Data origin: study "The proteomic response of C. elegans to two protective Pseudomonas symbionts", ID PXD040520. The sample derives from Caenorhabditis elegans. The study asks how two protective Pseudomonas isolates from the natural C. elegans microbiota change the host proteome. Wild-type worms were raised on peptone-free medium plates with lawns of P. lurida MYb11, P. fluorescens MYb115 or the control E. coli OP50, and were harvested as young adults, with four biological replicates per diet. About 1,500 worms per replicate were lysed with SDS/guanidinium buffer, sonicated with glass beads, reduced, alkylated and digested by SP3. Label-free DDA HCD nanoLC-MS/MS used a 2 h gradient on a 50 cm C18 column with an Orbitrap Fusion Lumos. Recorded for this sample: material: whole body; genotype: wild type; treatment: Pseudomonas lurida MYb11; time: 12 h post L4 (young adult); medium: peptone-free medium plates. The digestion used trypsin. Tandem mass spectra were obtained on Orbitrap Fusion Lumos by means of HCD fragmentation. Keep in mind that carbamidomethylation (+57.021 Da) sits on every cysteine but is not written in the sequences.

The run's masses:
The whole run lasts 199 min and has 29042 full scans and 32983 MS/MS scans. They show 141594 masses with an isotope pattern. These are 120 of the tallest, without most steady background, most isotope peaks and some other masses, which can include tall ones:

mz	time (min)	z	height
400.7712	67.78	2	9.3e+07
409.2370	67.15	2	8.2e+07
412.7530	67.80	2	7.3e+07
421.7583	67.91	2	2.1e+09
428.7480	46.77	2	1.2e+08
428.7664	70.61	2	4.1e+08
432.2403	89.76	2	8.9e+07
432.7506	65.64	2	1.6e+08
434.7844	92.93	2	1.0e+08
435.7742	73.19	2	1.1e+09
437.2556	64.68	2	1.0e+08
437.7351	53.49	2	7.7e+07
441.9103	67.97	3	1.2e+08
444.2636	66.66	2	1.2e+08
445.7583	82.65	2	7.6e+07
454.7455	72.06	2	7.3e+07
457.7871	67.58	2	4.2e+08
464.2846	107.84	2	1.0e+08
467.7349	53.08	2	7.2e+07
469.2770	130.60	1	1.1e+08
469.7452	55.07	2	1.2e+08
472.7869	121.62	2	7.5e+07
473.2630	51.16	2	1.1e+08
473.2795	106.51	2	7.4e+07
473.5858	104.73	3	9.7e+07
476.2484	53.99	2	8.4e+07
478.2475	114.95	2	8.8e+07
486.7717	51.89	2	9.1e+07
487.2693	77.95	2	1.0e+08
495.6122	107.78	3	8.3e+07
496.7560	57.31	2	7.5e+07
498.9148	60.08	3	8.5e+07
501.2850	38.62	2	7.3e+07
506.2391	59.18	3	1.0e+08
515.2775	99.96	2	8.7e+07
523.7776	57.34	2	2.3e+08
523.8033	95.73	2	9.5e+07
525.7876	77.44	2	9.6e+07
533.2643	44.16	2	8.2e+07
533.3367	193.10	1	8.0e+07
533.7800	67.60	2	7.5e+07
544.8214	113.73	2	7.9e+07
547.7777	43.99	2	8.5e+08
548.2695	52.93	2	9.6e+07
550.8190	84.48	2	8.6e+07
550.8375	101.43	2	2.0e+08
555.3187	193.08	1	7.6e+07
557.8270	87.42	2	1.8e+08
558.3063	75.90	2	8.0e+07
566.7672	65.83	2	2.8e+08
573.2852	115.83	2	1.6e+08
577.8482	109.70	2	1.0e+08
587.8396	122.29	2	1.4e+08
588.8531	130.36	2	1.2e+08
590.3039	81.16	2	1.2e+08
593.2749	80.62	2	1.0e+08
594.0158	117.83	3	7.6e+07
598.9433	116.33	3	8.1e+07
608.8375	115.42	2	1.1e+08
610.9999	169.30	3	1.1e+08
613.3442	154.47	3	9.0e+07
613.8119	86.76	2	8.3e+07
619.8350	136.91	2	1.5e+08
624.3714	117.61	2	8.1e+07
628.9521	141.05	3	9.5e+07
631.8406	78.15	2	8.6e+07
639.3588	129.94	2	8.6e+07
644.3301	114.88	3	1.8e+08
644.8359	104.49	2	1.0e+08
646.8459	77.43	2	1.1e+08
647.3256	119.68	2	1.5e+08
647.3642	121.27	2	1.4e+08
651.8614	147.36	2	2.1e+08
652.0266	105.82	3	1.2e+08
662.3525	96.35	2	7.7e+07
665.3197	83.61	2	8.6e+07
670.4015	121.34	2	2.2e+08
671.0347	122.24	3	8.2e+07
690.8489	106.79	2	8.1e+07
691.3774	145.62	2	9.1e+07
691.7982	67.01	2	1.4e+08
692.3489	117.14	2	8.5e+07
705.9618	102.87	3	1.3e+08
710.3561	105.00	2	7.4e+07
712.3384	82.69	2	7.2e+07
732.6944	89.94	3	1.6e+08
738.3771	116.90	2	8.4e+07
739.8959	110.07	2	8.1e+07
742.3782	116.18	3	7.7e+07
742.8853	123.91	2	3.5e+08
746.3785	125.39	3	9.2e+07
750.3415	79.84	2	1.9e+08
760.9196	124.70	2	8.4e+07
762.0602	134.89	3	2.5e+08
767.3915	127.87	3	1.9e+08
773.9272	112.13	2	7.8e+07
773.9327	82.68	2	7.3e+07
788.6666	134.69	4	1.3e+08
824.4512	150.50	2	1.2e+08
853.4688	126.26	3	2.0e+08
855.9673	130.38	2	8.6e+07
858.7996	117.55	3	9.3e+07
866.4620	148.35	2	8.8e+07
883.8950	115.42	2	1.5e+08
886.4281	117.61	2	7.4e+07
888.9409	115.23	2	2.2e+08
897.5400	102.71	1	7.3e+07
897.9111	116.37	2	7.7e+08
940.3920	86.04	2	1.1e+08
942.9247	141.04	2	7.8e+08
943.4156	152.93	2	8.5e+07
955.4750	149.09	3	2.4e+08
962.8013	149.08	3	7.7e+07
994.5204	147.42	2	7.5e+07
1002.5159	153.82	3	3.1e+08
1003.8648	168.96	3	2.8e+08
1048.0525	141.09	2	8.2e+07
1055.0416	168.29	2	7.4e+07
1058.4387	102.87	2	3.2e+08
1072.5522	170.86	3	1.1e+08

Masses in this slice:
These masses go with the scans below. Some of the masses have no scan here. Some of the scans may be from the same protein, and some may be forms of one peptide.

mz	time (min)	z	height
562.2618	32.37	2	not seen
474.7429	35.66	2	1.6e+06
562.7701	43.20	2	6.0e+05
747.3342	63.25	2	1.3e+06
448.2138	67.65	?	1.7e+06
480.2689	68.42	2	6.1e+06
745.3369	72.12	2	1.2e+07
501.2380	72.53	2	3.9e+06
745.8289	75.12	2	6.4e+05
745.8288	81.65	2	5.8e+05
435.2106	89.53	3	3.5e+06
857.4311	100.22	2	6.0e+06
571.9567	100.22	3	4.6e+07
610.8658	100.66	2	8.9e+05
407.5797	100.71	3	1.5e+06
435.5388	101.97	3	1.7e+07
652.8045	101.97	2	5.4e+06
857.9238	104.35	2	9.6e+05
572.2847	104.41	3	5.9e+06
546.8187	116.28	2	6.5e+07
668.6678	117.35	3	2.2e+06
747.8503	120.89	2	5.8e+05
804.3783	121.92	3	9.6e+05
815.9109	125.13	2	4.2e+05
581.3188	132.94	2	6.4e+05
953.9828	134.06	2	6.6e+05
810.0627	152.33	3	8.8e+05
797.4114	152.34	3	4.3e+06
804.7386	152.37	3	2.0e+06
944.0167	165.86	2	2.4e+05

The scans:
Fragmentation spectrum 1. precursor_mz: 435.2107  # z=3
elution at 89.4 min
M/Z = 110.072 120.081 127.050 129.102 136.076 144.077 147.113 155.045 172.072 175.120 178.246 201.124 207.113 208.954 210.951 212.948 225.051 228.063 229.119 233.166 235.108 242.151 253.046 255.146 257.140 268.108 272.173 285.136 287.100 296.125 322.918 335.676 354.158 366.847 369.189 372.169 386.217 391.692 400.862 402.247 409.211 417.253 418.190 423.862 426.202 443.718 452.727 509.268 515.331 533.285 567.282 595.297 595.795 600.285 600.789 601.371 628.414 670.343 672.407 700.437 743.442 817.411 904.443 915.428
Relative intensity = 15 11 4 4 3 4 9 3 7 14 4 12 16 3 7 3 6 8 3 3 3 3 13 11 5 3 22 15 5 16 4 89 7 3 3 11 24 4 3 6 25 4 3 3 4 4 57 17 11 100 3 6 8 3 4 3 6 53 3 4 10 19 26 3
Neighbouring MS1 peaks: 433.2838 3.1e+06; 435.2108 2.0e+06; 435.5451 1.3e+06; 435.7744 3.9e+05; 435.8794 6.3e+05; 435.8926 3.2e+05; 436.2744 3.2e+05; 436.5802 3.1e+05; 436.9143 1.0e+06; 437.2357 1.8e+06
Matches:
* NGDISFHFNPR (prob. 99%)
Marked peaks:
mz,ion
533.285,y4
335.676,y5^2
452.727,y7^2
670.343,y5
904.443,y7
409.211,y6^2
386.217,y3
272.173,y2
817.411,y6
509.268,y8^2
207.113,internal SF-CO
285.136,internal FH
110.072,Imm-H
175.120,y1
201.124,internal IS
372.169,internal SFH
120.081,Imm-F
255.146,y2-NH3
595.795,y10^2 iso1
172.072,b2
354.158,internal SFH-H2O
595.297,y10^2
257.140,internal FH-CO
287.100,b3
443.718,y7-H2O^2
144.077,a2
235.108,internal SF
369.189,y3-NH3
229.119,internal DI
155.045,b2-NH3
Looks chimeric with: AGLLIVQR [z=2] - b3 242.151, y3 402.247, y4 515.331, y5 628.414

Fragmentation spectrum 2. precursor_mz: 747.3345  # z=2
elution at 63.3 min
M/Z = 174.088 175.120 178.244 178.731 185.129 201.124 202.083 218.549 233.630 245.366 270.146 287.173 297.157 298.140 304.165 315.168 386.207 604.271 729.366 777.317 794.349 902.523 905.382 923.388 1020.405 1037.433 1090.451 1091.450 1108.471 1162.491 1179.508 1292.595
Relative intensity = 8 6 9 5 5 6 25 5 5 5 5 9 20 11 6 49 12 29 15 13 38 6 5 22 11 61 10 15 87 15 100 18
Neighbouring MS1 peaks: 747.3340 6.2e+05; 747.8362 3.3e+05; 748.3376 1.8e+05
Matches:
* NSLAANEW(+3.99)GNEER (prob. 90%)
Marked peaks:
mz,ion
1179.508,y10
1108.471,y9
1037.433,y8
315.168,b3
794.349,y6
604.271,y5
202.083,b2
923.388,y7
297.157,b3-H2O
1292.595,y11
1091.450,y9-NH3
1162.491,y10-NH3
777.317,y6-NH3
386.207,b4
298.140,b3-NH3
1020.405,y8-NH3
1090.451,y9-H2O
287.173,a3
174.088,a2
304.165,y2
201.124,internal SL
175.120,y1
905.382,y7-H2O
185.129,internal LA

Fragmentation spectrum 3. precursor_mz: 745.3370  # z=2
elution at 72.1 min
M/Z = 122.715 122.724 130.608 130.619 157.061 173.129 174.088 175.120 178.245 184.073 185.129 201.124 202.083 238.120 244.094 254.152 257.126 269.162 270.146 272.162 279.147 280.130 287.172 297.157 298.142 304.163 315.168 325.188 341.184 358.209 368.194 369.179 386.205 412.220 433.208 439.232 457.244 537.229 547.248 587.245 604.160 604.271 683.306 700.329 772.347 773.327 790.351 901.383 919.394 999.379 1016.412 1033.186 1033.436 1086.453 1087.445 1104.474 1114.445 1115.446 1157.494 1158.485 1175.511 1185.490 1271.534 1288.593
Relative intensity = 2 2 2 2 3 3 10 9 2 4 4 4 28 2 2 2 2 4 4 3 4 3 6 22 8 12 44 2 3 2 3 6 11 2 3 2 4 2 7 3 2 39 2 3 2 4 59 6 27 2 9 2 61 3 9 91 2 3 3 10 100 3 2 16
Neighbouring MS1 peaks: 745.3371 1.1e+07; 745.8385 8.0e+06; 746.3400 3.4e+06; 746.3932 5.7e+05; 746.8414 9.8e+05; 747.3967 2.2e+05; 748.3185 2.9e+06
Compared with scan 2, this peptide measures about 4.00 Da lighter. Recurring here: scan 2's b2, b3, b4, y1, y2 and y5. Shifted by that mass: scan 2's y6 to 790.351, y7 to 919.394, y8 to 1033.436, y9 to 1104.474, y10 to 1175.511.
Matches:
* NSLAANEWGNEER (prob. 99%)
Marked peaks:
mz,ion
1175.511,y10
1104.474,y9
1033.436,y8
790.351,y6
315.168,b3
604.271,y5
202.083,b2
919.394,y7
297.157,b3-H2O
1288.593,y11
304.163,y2
386.205,b4
174.088,a2
1158.485,y10-NH3
1016.412,y8-NH3
175.120,y1
1087.445,y9-NH3
298.142,b3-NH3
547.248,y4
287.172,a3
901.383,y7-H2O
369.179,b4-NH3
457.244,b5
185.129,internal LA
184.073,b2-H2O
773.327,y6-NH3
201.124,internal SL
433.208,y3
272.162,internal SLA
700.329,b7
587.245,y5-NH3
1157.494,y10-H2O
368.194,b4-H2O
173.129,internal SL-CO
439.232,b5-H2O
683.306,b7-NH3
244.094,internal NE
254.152,internal SLA-H2O
358.209,a4
257.126,internal AAN
772.347,y6-H2O

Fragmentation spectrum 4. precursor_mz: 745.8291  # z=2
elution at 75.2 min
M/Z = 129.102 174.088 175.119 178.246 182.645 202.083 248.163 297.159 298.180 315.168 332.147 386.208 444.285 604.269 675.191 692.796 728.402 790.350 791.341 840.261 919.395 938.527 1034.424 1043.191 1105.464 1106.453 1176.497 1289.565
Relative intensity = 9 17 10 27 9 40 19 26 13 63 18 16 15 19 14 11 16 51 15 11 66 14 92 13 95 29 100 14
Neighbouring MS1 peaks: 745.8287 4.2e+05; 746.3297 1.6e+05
Relative to scan 3, the neutral mass is about 0.98 Da heavier. The peaks in common include scan 3's b2, b3, b4, y1, y5, y6 and y7. Moved by the same mass: that scan's y8 to 1034.424, y9 to 1105.464, y10 to 1176.497.
Matches:
* NSLAAN(+0.98)EWGNEER (prob. 99%)
Marked peaks:
mz,ion
1176.497,y10
1105.464,y9
1034.424,y8
919.395,y7
315.168,b3
790.350,y6
202.083,b2
297.159,b3-H2O
604.269,y5
174.088,a2
386.208,b4
175.119,y1

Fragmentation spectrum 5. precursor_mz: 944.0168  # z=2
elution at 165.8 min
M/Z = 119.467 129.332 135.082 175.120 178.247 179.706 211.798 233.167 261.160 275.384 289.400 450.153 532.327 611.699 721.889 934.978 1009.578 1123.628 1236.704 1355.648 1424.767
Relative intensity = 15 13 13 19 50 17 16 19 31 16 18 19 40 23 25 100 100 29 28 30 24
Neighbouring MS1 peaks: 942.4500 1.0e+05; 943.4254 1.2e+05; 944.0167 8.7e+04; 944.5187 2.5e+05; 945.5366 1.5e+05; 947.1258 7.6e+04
Matches:
* LFTTSTLNPSTIFGFLK (prob. 90%)
Marked peaks:
mz,ion
1009.578,y9
261.160,b2
1123.628,y10
1236.704,y11
1424.767,y13
233.167,a2

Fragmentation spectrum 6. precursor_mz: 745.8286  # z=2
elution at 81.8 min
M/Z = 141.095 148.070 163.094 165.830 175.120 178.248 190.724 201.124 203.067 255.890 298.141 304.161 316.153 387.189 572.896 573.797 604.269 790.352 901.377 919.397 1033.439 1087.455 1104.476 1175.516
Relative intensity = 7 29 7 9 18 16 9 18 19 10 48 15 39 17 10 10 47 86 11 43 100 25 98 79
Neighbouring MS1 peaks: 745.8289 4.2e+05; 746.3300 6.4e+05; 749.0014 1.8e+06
The same precursor as scan 4, but 7 min later. A modification may sit on another residue here, which would move the fragments between the two sites. Recurring here: scan 4's y1, y5, y6 and y7.
Matches:
* N(+0.98)SLAANEWGNEER (prob. 98%)
Marked peaks:
mz,ion
1033.439,y8
1104.476,y9
790.352,y6
1175.516,y10
298.141,b3-H2O
604.269,y5
919.397,y7
316.153,b3
1087.455,y9-NH3
203.067,b2
175.120,y1
201.124,internal SL
387.189,b4
304.161,y2
901.377,y7-H2O

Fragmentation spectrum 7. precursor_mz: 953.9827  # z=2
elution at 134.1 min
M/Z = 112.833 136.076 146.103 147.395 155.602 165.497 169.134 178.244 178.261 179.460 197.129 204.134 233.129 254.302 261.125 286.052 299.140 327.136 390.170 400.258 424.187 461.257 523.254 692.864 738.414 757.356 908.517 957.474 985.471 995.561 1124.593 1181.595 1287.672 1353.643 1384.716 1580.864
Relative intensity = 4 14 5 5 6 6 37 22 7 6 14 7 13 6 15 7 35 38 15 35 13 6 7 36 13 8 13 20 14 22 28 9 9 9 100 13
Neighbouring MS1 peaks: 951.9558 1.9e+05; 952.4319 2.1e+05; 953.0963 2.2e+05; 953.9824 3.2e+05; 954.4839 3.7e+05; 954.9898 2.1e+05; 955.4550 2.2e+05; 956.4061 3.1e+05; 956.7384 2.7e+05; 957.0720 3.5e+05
Matches:
* YYPVPYESGLAN(-17.03)GLPVGK (prob. 70%)
Marked peaks:
mz,ion
1384.716,y14
327.136,b2
169.134,internal PV-CO
692.864,y14^2
400.258,y4
299.140,a2
1124.593,y12
995.561,y11
261.125,internal YP
390.170,internal PYE
136.076,Imm-Y
197.129,internal PV
908.517,y10
738.414,y8
424.187,b3
233.129,internal YP-CO
1287.672,y13
204.134,y2
523.254,b4

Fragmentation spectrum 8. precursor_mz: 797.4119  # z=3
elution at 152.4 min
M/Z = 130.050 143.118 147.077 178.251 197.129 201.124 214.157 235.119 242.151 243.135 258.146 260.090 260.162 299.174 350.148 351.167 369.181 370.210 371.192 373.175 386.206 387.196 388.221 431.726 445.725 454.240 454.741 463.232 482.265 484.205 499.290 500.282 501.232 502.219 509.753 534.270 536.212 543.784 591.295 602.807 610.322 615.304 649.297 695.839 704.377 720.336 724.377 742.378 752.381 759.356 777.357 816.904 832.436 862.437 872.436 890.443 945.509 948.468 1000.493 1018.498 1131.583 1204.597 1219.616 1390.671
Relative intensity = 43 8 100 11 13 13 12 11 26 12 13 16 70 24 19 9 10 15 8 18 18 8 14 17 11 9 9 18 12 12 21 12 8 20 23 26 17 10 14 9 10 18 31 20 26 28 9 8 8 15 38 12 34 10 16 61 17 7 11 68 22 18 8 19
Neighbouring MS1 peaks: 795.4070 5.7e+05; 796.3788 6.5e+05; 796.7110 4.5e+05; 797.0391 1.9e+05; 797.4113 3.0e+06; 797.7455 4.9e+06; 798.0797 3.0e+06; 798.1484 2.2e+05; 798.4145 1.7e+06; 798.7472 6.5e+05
Matches:
* ADPHDIAGLQISGDIELSGIQIQ (prob. 99%)
Marked peaks:
mz,ion
147.077,y1
260.162,y2
1018.498,b10
890.443,b9
130.050,y1-NH3
777.357,b8
649.297,b6
720.336,b7
242.151,y2-H2O
534.270,internal PHDIA
299.174,internal GLQ
509.753,b10^2
1131.583,b11
695.839,b14^2
1390.671,b14
350.148,internal DPH
386.206,internal QISG
373.175,internal ISGD
463.232,internal PHDI
536.212,b5
260.090,internal SGD
872.436,b9-H2O
370.210,y3-H2O
759.356,b8-H2O
388.221,y3
591.295,internal PHDIAG
258.146,internal ISG
201.124,internal IS
243.135,y2-NH3
816.904,b16^2
1000.493,b10-H2O
445.725,b9^2
235.119,internal PH
752.381,b15^2
371.192,y3-NH3

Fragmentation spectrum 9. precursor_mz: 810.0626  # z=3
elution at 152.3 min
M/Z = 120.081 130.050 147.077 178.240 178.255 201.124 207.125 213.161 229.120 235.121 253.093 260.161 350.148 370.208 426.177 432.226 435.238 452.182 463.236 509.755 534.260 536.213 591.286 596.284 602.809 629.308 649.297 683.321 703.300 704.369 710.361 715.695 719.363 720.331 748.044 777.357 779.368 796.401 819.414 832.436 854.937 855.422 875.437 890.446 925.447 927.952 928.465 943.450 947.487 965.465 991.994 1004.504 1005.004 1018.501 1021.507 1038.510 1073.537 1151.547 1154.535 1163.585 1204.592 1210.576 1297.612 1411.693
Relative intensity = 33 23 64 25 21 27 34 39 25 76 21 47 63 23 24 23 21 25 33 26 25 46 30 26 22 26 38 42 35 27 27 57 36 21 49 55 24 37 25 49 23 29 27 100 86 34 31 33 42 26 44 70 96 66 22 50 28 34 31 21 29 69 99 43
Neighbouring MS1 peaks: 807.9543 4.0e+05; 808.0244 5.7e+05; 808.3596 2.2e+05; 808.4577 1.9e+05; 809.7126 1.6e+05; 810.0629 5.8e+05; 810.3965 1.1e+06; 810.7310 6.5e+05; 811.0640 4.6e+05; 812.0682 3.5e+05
Matches: no peptide assigned

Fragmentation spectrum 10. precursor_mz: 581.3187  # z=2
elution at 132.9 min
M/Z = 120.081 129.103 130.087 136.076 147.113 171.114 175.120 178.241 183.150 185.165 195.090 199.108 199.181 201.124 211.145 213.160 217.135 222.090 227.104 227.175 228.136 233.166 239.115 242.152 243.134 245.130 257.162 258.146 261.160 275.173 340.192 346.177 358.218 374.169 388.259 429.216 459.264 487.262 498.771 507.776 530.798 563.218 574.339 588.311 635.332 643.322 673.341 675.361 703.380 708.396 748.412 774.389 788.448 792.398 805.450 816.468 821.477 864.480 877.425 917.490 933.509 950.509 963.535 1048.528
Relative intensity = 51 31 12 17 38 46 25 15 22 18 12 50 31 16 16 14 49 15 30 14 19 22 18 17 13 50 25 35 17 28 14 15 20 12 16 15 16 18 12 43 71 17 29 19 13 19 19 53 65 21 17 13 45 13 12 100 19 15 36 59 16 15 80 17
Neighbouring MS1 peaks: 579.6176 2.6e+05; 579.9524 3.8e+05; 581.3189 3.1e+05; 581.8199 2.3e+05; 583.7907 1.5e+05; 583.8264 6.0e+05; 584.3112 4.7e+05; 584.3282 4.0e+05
Matches:
* TPFLEWIQK (prob. 99%)
Marked peaks:
mz,ion
816.468,y6
963.535,y7
530.798,y8^2
703.380,y5
120.081,Imm-F
199.108,b2
171.114,a2
147.113,y1
258.146,y2-NH3
129.103,y1-H2O
574.339,y4
275.173,y2
257.162,y2-H2O
358.218,internal PFL
673.341,internal PFLEW
588.311,b5
459.264,b4
388.259,y3
346.177,b3
429.216,internal LEW
774.389,b6
130.087,y1-NH3

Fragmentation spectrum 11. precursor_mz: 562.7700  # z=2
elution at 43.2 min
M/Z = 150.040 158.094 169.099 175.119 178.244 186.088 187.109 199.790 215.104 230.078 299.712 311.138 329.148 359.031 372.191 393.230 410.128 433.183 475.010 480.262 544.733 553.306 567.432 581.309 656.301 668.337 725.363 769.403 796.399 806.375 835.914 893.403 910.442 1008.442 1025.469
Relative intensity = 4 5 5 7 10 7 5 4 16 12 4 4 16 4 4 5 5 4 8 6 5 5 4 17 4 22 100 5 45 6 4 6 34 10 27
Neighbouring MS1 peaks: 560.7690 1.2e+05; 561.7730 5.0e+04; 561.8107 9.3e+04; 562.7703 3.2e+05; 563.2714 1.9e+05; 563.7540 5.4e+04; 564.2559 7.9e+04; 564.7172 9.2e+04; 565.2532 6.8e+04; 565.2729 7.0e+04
Matches:
* VDNAGSTSFAR (prob. 99%)
Marked peaks:
mz,ion
725.363,y7
796.399,y8
910.442,y9
1025.469,y10
668.337,y6
581.309,y5
215.104,b2
329.148,b3
230.078,internal DN
1008.442,y10-NH3
186.088,internal NA
175.119,y1
480.262,y4
158.094,y1-NH3
187.109,a2
393.230,y3
311.138,b3-H2O

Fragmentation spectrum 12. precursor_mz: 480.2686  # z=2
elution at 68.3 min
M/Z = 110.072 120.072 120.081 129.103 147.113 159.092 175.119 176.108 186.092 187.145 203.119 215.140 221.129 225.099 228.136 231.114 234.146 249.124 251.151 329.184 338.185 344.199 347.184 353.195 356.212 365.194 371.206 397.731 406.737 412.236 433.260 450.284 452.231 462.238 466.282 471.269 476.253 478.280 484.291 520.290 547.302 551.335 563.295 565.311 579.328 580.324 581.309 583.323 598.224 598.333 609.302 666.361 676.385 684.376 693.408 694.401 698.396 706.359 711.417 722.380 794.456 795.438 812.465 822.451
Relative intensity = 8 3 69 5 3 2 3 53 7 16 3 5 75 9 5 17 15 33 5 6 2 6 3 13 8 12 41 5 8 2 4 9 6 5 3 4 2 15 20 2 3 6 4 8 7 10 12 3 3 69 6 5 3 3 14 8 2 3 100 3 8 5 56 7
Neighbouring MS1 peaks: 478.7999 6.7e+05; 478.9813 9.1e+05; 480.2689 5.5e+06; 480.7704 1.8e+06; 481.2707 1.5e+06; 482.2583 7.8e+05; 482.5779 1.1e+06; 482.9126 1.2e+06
Matches:
* FTINLHSK (prob. 99%)
Marked peaks:
mz,ion
711.417,y6
221.129,a2
598.333,y5
120.081,Imm-F
812.465,y7
371.206,y3
249.124,b2
484.291,y4
231.114,b2-H2O
187.145,internal TI-CO
234.146,y2
478.280,internal INLH
693.408,y6-H2O
353.195,y3-H2O
365.194,internal NLH
581.309,y5-NH3
580.324,y5-H2O
225.099,internal HS
406.737,y7^2
356.212,y6^2
794.456,y7-H2O
110.072,Imm-H
329.184,internal TIN
344.199,b3-H2O
251.151,internal LH
795.438,y7-NH3
228.136,internal IN
215.140,internal TI
129.103,y1-H2O
397.731,y7-H2O^2
471.269,prec-H2O^2
147.113,y1
466.282,y4-H2O
476.253,b4
338.185,internal LHS

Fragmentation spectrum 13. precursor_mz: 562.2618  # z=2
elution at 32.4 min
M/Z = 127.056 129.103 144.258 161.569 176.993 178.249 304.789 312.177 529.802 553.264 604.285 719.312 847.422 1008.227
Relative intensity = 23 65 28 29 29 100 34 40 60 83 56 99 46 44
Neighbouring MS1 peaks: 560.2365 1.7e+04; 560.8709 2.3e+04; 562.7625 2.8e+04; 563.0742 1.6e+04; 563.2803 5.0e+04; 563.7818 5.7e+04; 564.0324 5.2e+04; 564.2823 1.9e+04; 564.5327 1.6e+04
Matches:
* EFKDYEHR (prob. 99%)
Marked peaks:
mz,ion
719.312,y5
553.264,prec-H2O^2
604.285,y4
847.422,y6
312.177,y2

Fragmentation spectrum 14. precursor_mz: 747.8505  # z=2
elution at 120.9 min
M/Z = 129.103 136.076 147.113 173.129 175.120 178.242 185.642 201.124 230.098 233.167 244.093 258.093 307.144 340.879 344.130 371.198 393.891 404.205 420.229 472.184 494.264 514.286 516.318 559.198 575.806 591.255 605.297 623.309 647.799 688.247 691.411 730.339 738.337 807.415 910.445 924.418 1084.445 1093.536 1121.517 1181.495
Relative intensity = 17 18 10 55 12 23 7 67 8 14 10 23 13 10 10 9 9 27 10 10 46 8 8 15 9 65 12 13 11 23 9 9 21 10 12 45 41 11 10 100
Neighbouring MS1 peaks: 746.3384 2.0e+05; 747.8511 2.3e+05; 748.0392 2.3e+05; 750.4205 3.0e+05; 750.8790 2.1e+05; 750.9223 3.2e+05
Matches:
* SLLPCWDEPSYK (prob. 99%)
Marked peaks:
mz,ion
1181.495,y9
201.124,b2
591.255,y9^2
173.129,a2
494.264,y4
924.418,y7
1084.445,y8
688.247,internal PCWDE
258.093,internal PC
738.337,y6
136.076,Imm-Y
129.103,y1-H2O
559.198,internal PCWD
623.309,y5
605.297,y5-H2O
647.799,y10^2
147.113,y1
230.098,internal PC-CO

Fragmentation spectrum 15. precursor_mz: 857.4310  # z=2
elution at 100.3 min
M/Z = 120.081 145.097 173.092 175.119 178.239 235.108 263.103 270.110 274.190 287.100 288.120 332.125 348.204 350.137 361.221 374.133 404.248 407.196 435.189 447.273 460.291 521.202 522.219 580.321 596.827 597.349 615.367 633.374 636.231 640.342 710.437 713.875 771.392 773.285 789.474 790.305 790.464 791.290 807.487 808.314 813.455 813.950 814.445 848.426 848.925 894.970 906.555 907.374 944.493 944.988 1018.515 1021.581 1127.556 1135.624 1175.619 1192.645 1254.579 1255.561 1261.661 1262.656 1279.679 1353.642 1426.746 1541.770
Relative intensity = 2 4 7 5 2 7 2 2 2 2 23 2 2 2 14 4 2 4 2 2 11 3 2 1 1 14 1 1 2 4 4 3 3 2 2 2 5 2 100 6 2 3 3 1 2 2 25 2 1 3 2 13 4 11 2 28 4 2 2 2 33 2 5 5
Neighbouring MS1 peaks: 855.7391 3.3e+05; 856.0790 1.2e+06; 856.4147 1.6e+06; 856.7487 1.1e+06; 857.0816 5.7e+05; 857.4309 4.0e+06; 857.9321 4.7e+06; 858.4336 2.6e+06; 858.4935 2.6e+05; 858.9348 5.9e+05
Matches:
* TADFSGNDVPLHVSVR (prob. 99%)
Marked peaks:
mz,ion
807.487,y7
1279.679,y12
1192.645,y11
906.555,y8
288.120,b3
597.349,y5
361.221,y3
1021.581,y9
460.291,y4
1135.624,y10
235.108,internal FS
173.092,b2
808.314,b8
1426.746,y13
175.119,y1
1541.770,y14
790.464,y7-NH3
374.133,internal SGND
710.437,y6
145.097,a2
640.342,y12^2
407.196,a4
1254.579,b12
771.392,y14^2
713.875,y13^2
348.204,internal PLH
848.925,prec-NH3^2
1262.656,y12-NH3
447.273,internal VPLH
789.474,y7-H2O
790.305,b8-H2O
350.137,internal DFS
263.103,internal DF
791.290,b8-NH3
435.189,b4
270.110,b3-H2O
1261.661,y12-H2O
274.190,y2
1175.619,y11-NH3
522.219,b5
907.374,b9
1353.642,b13
120.081,Imm-F
332.125,internal DFS-H2O
287.100,internal GND
580.321,y5-NH3
848.426,prec-H2O^2
596.827,y11^2
633.374,internal PLHVSV

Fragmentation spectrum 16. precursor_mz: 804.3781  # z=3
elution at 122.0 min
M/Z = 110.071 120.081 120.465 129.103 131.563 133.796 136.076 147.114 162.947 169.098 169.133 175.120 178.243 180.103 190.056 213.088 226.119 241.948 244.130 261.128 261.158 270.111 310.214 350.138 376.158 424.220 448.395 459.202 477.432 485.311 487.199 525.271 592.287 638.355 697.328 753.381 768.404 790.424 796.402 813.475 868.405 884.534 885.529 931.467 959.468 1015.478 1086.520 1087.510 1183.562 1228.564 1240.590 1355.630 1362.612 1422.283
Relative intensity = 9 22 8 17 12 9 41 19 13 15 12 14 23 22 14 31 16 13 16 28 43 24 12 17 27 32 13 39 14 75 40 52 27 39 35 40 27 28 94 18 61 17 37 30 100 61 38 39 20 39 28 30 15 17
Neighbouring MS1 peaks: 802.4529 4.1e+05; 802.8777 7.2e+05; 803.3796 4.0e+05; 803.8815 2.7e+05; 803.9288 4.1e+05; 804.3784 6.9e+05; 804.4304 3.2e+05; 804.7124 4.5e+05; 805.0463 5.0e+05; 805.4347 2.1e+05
Matches:
* YDAHPLVYPDGPAFDDITYNK (prob. 99%)
Marked peaks:
mz,ion
959.468,b8
796.402,b7
868.405,y7
1015.478,y8
525.271,y4
261.158,y2
136.076,Imm-Y
753.381,y6
487.199,b4
1228.564,b11
459.202,a4
638.355,y5
1086.520,y9
697.328,b6
424.220,y3
213.088,internal PD
931.467,a8
1355.630,y12
1240.590,y11
592.287,y10^2
768.404,a7
270.111,internal PDG
120.081,Imm-F
1183.562,y10
147.114,y1
129.103,y1-H2O
350.138,b3
226.119,internal GPA
244.130,y2-NH3
169.098,internal PA
310.214,internal PLV
110.071,Imm-H

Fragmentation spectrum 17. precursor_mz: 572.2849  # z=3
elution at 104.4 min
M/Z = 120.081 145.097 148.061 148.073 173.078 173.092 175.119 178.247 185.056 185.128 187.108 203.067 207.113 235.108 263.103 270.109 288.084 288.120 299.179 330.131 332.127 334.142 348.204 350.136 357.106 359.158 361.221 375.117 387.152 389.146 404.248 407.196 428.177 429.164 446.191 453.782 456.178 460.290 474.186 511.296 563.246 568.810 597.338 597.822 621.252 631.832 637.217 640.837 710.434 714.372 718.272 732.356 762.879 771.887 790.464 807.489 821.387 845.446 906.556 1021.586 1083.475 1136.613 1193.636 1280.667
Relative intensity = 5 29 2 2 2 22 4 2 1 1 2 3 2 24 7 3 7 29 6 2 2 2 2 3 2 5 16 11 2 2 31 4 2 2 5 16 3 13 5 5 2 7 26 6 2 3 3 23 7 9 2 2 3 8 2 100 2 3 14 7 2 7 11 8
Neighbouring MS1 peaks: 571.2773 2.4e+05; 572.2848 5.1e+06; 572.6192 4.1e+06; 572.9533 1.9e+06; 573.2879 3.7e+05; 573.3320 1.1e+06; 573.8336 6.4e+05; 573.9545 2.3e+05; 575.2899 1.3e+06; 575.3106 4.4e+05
Relative to scan 15, the neutral mass is about 0.99 Da heavier. The peaks in common include that scan's b3, y1, y3, y4, y6, y7, y8 and y9. Shifted by that mass, divided by the ion's charge: that scan's y10 to 1136.613, y11 to 1193.636, y12 to 1280.667, y12^2 to 640.837, y13^2 to 714.372.
Matches:
* TADFSGN(+0.98)DVPLHVSVR (prob. 99%)
Marked peaks:
mz,ion
807.489,y7
404.248,y7^2
288.120,b3
145.097,a2
235.108,internal FS
640.837,y12^2
173.092,b2
361.221,y3
453.782,y8^2
906.556,y8
460.290,y4
375.117,internal SGN(+0.98)D
1193.636,y11
714.372,y13^2
1280.667,y12
771.887,y14^2
710.434,y6
1136.613,y10
288.084,internal GN(+0.98)D
568.810,y10^2
263.103,internal DF
1021.586,y9
299.179,y5^2
511.296,y9^2
120.081,Imm-F
175.119,y1
350.136,internal DFS
631.832,y12-H2O^2
762.879,y14-H2O^2
270.109,b3-H2O
387.152,internal GN(+0.98)DV
207.113,internal FS-CO
330.131,internal N(+0.98)DV
348.204,internal PLH
187.108,internal VS
790.464,y7-NH3
332.127,internal DFS-H2O
334.142,internal ADF

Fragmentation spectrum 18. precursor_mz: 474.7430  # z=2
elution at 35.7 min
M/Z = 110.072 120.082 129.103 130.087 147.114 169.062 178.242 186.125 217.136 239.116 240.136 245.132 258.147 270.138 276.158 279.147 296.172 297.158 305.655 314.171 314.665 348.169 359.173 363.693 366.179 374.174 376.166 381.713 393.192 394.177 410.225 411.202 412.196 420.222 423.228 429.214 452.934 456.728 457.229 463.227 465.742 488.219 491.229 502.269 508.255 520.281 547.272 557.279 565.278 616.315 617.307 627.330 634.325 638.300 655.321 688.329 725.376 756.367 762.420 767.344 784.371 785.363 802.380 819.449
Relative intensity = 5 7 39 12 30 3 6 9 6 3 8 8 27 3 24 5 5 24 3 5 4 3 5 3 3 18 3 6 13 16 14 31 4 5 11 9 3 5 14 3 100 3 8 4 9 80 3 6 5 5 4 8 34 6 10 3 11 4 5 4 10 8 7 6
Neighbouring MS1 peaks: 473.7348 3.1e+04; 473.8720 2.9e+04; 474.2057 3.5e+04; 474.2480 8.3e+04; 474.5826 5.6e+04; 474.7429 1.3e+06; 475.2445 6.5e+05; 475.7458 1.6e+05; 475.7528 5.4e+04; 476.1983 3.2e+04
Matches:
* EGKNPFEK (prob. 99%)
Marked peaks:
mz,ion
465.742,prec-H2O^2
520.281,y4
129.103,y1-H2O
634.325,y5
411.202,b4-H2O
147.114,y1
258.147,y2-H2O
276.158,y2
297.158,b3-H2O
374.174,internal PFE
410.225,y7^2
130.087,y1-NH3
423.228,y3
655.321,b6-H2O
784.371,b7-H2O
429.214,b4
508.255,b5-H2O
186.125,internal GK
245.132,internal PF
802.380,b7
120.082,Imm-F
381.713,y6^2
217.136,internal PF-CO
819.449,y7
616.315,y5-H2O
762.420,y6
359.173,internal NPF
502.269,y4-H2O
169.062,b2-H2O
488.219,internal NPFE

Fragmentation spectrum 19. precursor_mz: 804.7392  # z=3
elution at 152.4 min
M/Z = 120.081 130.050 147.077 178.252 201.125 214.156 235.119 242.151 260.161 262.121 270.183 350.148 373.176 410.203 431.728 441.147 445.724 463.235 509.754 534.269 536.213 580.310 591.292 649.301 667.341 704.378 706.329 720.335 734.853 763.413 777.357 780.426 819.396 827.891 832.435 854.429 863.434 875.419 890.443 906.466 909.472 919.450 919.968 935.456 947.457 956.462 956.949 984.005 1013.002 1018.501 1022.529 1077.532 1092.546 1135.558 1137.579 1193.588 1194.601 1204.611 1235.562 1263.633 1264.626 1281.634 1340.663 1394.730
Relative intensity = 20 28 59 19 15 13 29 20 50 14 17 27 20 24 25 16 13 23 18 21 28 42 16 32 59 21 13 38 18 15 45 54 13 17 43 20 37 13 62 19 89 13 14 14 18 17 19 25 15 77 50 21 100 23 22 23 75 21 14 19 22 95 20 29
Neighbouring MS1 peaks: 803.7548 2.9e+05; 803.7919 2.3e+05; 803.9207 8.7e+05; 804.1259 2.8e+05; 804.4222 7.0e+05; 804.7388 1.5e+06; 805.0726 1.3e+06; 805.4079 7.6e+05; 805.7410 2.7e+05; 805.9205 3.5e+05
Matches: no peptide assigned

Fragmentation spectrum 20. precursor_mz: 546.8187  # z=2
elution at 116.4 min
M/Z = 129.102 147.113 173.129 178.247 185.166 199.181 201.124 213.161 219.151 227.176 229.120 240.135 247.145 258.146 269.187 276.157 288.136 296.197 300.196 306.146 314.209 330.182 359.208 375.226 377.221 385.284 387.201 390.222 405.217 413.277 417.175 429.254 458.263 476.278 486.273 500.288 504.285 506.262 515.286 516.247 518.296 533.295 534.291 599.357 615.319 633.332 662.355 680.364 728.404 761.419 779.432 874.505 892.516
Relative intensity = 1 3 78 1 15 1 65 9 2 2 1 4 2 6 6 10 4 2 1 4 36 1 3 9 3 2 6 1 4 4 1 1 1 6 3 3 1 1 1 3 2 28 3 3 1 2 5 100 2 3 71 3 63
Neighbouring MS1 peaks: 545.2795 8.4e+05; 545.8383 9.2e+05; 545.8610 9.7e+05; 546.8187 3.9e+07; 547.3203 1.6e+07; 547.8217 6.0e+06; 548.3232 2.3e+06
Matches:
* SLLVFGTVEK (prob. 99%)
Marked peaks:
mz,ion
680.364,y6
173.129,a2
779.432,y7
201.124,b2
892.516,y8
314.209,b3
533.295,y5
185.166,internal LV-CO
276.157,y2
213.161,internal LV
375.226,y3
476.278,y4
258.146,y2-H2O
662.355,y6-H2O
413.277,b4
405.217,internal VFGT
288.136,internal FGT-H2O
306.146,internal FGT
761.419,y7-H2O
147.113,y1
874.505,y8-H2O
599.357,b6-H2O
385.284,a4
219.151,internal VF-CO
296.197,b3-H2O
227.176,internal LL
247.145,internal VF
199.181,internal LL-CO
129.102,y1-H2O
458.263,y4-H2O
229.120,internal VE
390.222,y7^2
515.286,y5-H2O

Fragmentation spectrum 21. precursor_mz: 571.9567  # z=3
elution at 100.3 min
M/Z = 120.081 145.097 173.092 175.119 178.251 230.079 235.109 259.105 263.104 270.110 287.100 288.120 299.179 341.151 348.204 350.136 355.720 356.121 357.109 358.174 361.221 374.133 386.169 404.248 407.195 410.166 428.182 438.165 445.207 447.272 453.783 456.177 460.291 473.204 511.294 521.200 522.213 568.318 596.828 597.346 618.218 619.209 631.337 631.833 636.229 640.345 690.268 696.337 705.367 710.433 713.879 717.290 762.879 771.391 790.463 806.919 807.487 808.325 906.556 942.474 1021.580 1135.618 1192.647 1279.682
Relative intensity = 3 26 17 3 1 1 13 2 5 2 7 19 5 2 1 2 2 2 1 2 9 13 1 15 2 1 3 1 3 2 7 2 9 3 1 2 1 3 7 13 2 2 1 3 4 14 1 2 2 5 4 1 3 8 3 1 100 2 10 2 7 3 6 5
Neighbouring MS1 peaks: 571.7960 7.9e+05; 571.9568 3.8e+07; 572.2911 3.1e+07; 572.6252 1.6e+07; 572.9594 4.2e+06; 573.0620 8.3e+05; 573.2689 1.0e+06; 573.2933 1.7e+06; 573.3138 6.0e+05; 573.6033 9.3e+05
The same neutral mass as scan 15, in a different charge state and at about the same time. The peaks in common include that scan's y9, y10, y11, y11^2, y12, y12^2, y13^2 and y14^2.
Matches:
* TADFSGNDVPLHVSVR (prob. 99%)
Marked peaks:
mz,ion
807.487,y7
145.097,a2
288.120,b3
173.092,b2
404.248,y7^2
640.345,y12^2
235.109,internal FS
374.133,internal SGND
597.346,y5
906.556,y8
361.221,y3
460.291,y4
771.391,y14^2
596.828,y11^2
287.100,internal GND
453.783,y8^2
1021.580,y9
1192.647,y11
710.433,y6
299.179,y5^2
263.104,internal DF
1279.682,y12
713.879,y13^2
120.081,Imm-F
631.833,y12-NH3^2
790.463,y7-NH3
175.119,y1
762.879,y14-NH3^2
1135.618,y10
568.318,y10^2
350.136,internal DFS
270.110,b3-H2O
355.720,y6^2
705.367,y13-NH3^2
447.272,internal VPLH
259.105,internal SGN
230.079,internal ND
348.204,internal PLH
631.337,y12-H2O^2
511.294,y9^2
806.919,y15^2
386.169,internal GNDV

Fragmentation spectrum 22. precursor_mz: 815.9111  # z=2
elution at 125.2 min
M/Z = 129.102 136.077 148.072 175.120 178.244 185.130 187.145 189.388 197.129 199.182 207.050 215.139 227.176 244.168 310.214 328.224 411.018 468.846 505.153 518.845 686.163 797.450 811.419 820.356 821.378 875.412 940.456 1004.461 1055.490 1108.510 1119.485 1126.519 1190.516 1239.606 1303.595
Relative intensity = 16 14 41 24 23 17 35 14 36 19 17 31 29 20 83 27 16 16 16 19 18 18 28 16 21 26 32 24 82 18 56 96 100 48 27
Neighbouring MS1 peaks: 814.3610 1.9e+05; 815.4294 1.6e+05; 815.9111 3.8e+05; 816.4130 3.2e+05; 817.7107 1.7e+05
Matches:
* LTLLADEYNYM(+15.99)LR (prob. 99%)
Marked peaks:
mz,ion
1190.516,y9
1126.519,y9-CH4SO
310.214,b3-H2O
1119.485,y8
1239.606,y10-CH4SO
197.129,b2-H2O
187.145,a2
940.456,y7-CH4SO
215.139,b2
227.176,internal LL
1303.595,y10
328.224,b3
875.412,y6
175.120,y1
1004.461,y7
199.182,internal LL-CO
185.130,internal LA
136.077,Imm-Y

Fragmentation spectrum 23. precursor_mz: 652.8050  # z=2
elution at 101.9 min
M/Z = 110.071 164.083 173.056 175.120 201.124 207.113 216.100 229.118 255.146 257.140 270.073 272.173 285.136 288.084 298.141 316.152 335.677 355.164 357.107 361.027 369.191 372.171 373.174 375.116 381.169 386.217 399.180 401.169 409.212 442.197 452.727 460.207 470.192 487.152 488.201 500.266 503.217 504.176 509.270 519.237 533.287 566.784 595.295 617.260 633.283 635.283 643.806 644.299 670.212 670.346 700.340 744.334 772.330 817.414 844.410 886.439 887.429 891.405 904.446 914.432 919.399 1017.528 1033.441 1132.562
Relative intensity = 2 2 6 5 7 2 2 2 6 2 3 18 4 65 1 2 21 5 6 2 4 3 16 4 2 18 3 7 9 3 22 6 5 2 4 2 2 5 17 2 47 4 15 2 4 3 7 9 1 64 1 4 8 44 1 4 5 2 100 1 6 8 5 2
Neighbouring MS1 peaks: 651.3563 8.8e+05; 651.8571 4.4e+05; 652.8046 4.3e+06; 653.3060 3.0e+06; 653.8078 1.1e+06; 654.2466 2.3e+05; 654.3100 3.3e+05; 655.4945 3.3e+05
Relative to scan 1, this peptide measures about 0.99 Da heavier. Recurring here: that scan's y5, y5^2, y6, y6^2, y7, y7^2, y8^2 and y10^2. Shifted by that mass: scan 1's b2 to 173.056, b3 to 288.084.
Matches:
* N(+0.98)GDISFHFNPR (prob. 99%)
Marked peaks:
mz,ion
904.446,y7
288.084,b3
670.346,y5
533.287,y4
817.414,y6
452.727,y7^2
335.677,y5^2
386.217,y3
272.173,y2
509.270,y8^2
373.174,a4
595.295,y10^2
644.299,prec-NH3^2
409.212,y6^2
772.330,b7
1017.528,y8
643.806,prec-H2O^2
201.124,internal IS
401.169,b4
173.056,b2
919.399,b8
255.146,y2-NH3
460.207,b8^2
1033.441,b9
887.429,y7-NH3
175.120,y1
470.192,b5-H2O
285.136,internal FH
566.784,y9^2
369.191,y3-NH3
886.439,y7-H2O
488.201,b5
744.334,a7
372.171,internal SFH
270.073,b3-H2O
399.180,internal HFN
110.071,Imm-H
500.266,y8-H2O^2
617.260,b6-H2O
891.405,a8
519.237,internal SFHF
316.152,internal DIS
257.140,internal FH-CO
1132.562,y9
229.118,internal DI
298.141,internal DIS-H2O

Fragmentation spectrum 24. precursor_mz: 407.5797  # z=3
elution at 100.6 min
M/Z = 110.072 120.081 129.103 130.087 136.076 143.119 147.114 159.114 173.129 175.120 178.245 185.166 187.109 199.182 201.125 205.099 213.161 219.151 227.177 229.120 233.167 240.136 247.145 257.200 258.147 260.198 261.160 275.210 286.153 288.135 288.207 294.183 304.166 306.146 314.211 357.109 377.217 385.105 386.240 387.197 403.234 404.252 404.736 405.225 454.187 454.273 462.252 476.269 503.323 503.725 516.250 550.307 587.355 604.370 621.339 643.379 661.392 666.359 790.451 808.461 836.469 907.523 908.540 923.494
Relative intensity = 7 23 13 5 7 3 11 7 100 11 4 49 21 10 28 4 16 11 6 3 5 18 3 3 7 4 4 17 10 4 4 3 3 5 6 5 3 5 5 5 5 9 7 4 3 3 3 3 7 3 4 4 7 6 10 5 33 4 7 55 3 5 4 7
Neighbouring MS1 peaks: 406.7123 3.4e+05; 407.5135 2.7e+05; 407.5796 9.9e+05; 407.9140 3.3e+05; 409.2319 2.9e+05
Against scan 20, the neutral mass is about 128.09 Da heavier. Shared peaks include that scan's b2, b3 and y1. Moved by the same mass: that scan's y2 to 404.252 (y3 here), y3 to 503.323 (y4 here), y4 to 604.370 (y5 here), y5 to 661.392 (y6 here), y6 to 808.461 (y7 here).
Matches:
* SLLVFGTVEKK (prob. 99%)
Marked peaks:
mz,ion
173.129,a2
808.461,y7
185.166,internal LV-CO
661.392,y6
201.125,b2
120.081,Imm-F
240.136,internal EK-H2O
275.210,y2
213.161,internal LV
129.103,y1-H2O
147.114,y1
219.151,internal VF-CO
199.182,internal LL-CO
404.252,y3
790.451,y7-H2O
404.736,y7^2
503.323,y4
258.147,internal EK
314.211,b3
227.177,internal LL
604.370,y5
386.240,y3-H2O
907.523,y8
643.379,y6-H2O
130.087,y1-NH3
306.146,internal FGT
205.099,internal FG
288.135,internal FGT-H2O
304.166,internal VFG
229.120,internal VE
454.273,y8^2
257.200,y2-H2O
247.145,internal VF

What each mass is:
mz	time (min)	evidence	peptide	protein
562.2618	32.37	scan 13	EFKDYEHR	lec-1
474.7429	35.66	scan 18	EGKNPFEK	lec-1
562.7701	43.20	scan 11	VDNAGSTSFAR	T16G12.1
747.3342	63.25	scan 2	NSLAANEW(+3.99)GNEER	lec-1
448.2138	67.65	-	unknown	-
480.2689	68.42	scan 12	FTINLHSK	lec-1
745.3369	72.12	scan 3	NSLAANEWGNEER	lec-1
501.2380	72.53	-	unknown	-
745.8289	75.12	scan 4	NSLAAN(+0.98)EWGNEER	lec-1
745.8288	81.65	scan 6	N(+0.98)SLAANEWGNEER	lec-1
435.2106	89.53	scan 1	NGDISFHFNPR	lec-1
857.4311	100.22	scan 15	TADFSGNDVPLHVSVR	lec-1
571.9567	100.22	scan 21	TADFSGNDVPLHVSVR	lec-1
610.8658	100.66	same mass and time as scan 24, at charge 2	SLLVFGTVEKK	lec-1
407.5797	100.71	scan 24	SLLVFGTVEKK	lec-1
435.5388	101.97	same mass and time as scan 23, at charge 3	N(+0.98)GDISFHFNPR	lec-1
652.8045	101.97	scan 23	N(+0.98)GDISFHFNPR	lec-1
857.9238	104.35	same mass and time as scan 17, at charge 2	TADFSGN(+0.98)DVPLHVSVR	lec-1
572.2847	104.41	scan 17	TADFSGN(+0.98)DVPLHVSVR	lec-1
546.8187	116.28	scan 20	SLLVFGTVEK	lec-1
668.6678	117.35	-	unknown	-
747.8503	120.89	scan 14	SLLPCWDEPSYK	T16G12.1
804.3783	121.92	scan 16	YDAHPLVYPDGPAFDDITYNK	T16G12.1
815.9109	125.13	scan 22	LTLLADEYNYM(+15.99)LR	T16G12.1
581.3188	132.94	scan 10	TPFLEWIQK	T16G12.1
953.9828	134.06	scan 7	YYPVPYESGLAN(-17.03)GLPVGK (uncertain)	lec-1, if the peptide is right
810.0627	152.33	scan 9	unknown	-
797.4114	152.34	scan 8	ADPHDIAGLQISGDIELSGIQIQ	lec-1
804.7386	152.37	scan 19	unknown	-
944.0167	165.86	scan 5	LFTTSTLNPSTIFGFLK	T16G12.1

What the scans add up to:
- Scans 1, 2, 3, 4, 6, 8, 12, 13, 15, 17, 18, 20, 21, 23 and 24: 9 peptides of 32 kDa beta-galactoside-binding lectin (lec-1, P36573). These scans cover residues 40-63, 114-121, 165-175, 187-197, 206-226 and 257-279 of its 279 residues. Scan 7 may belong here too.
- Scans 5, 10, 11, 14, 16 and 22: 6 peptides of Putative aminopeptidase-2 (T16G12.1, Q22531). These scans cover residues 454-474, 669-681, 877-893, 1150-1161, 1540-1550 and 1875-1883 of its 1890 residues.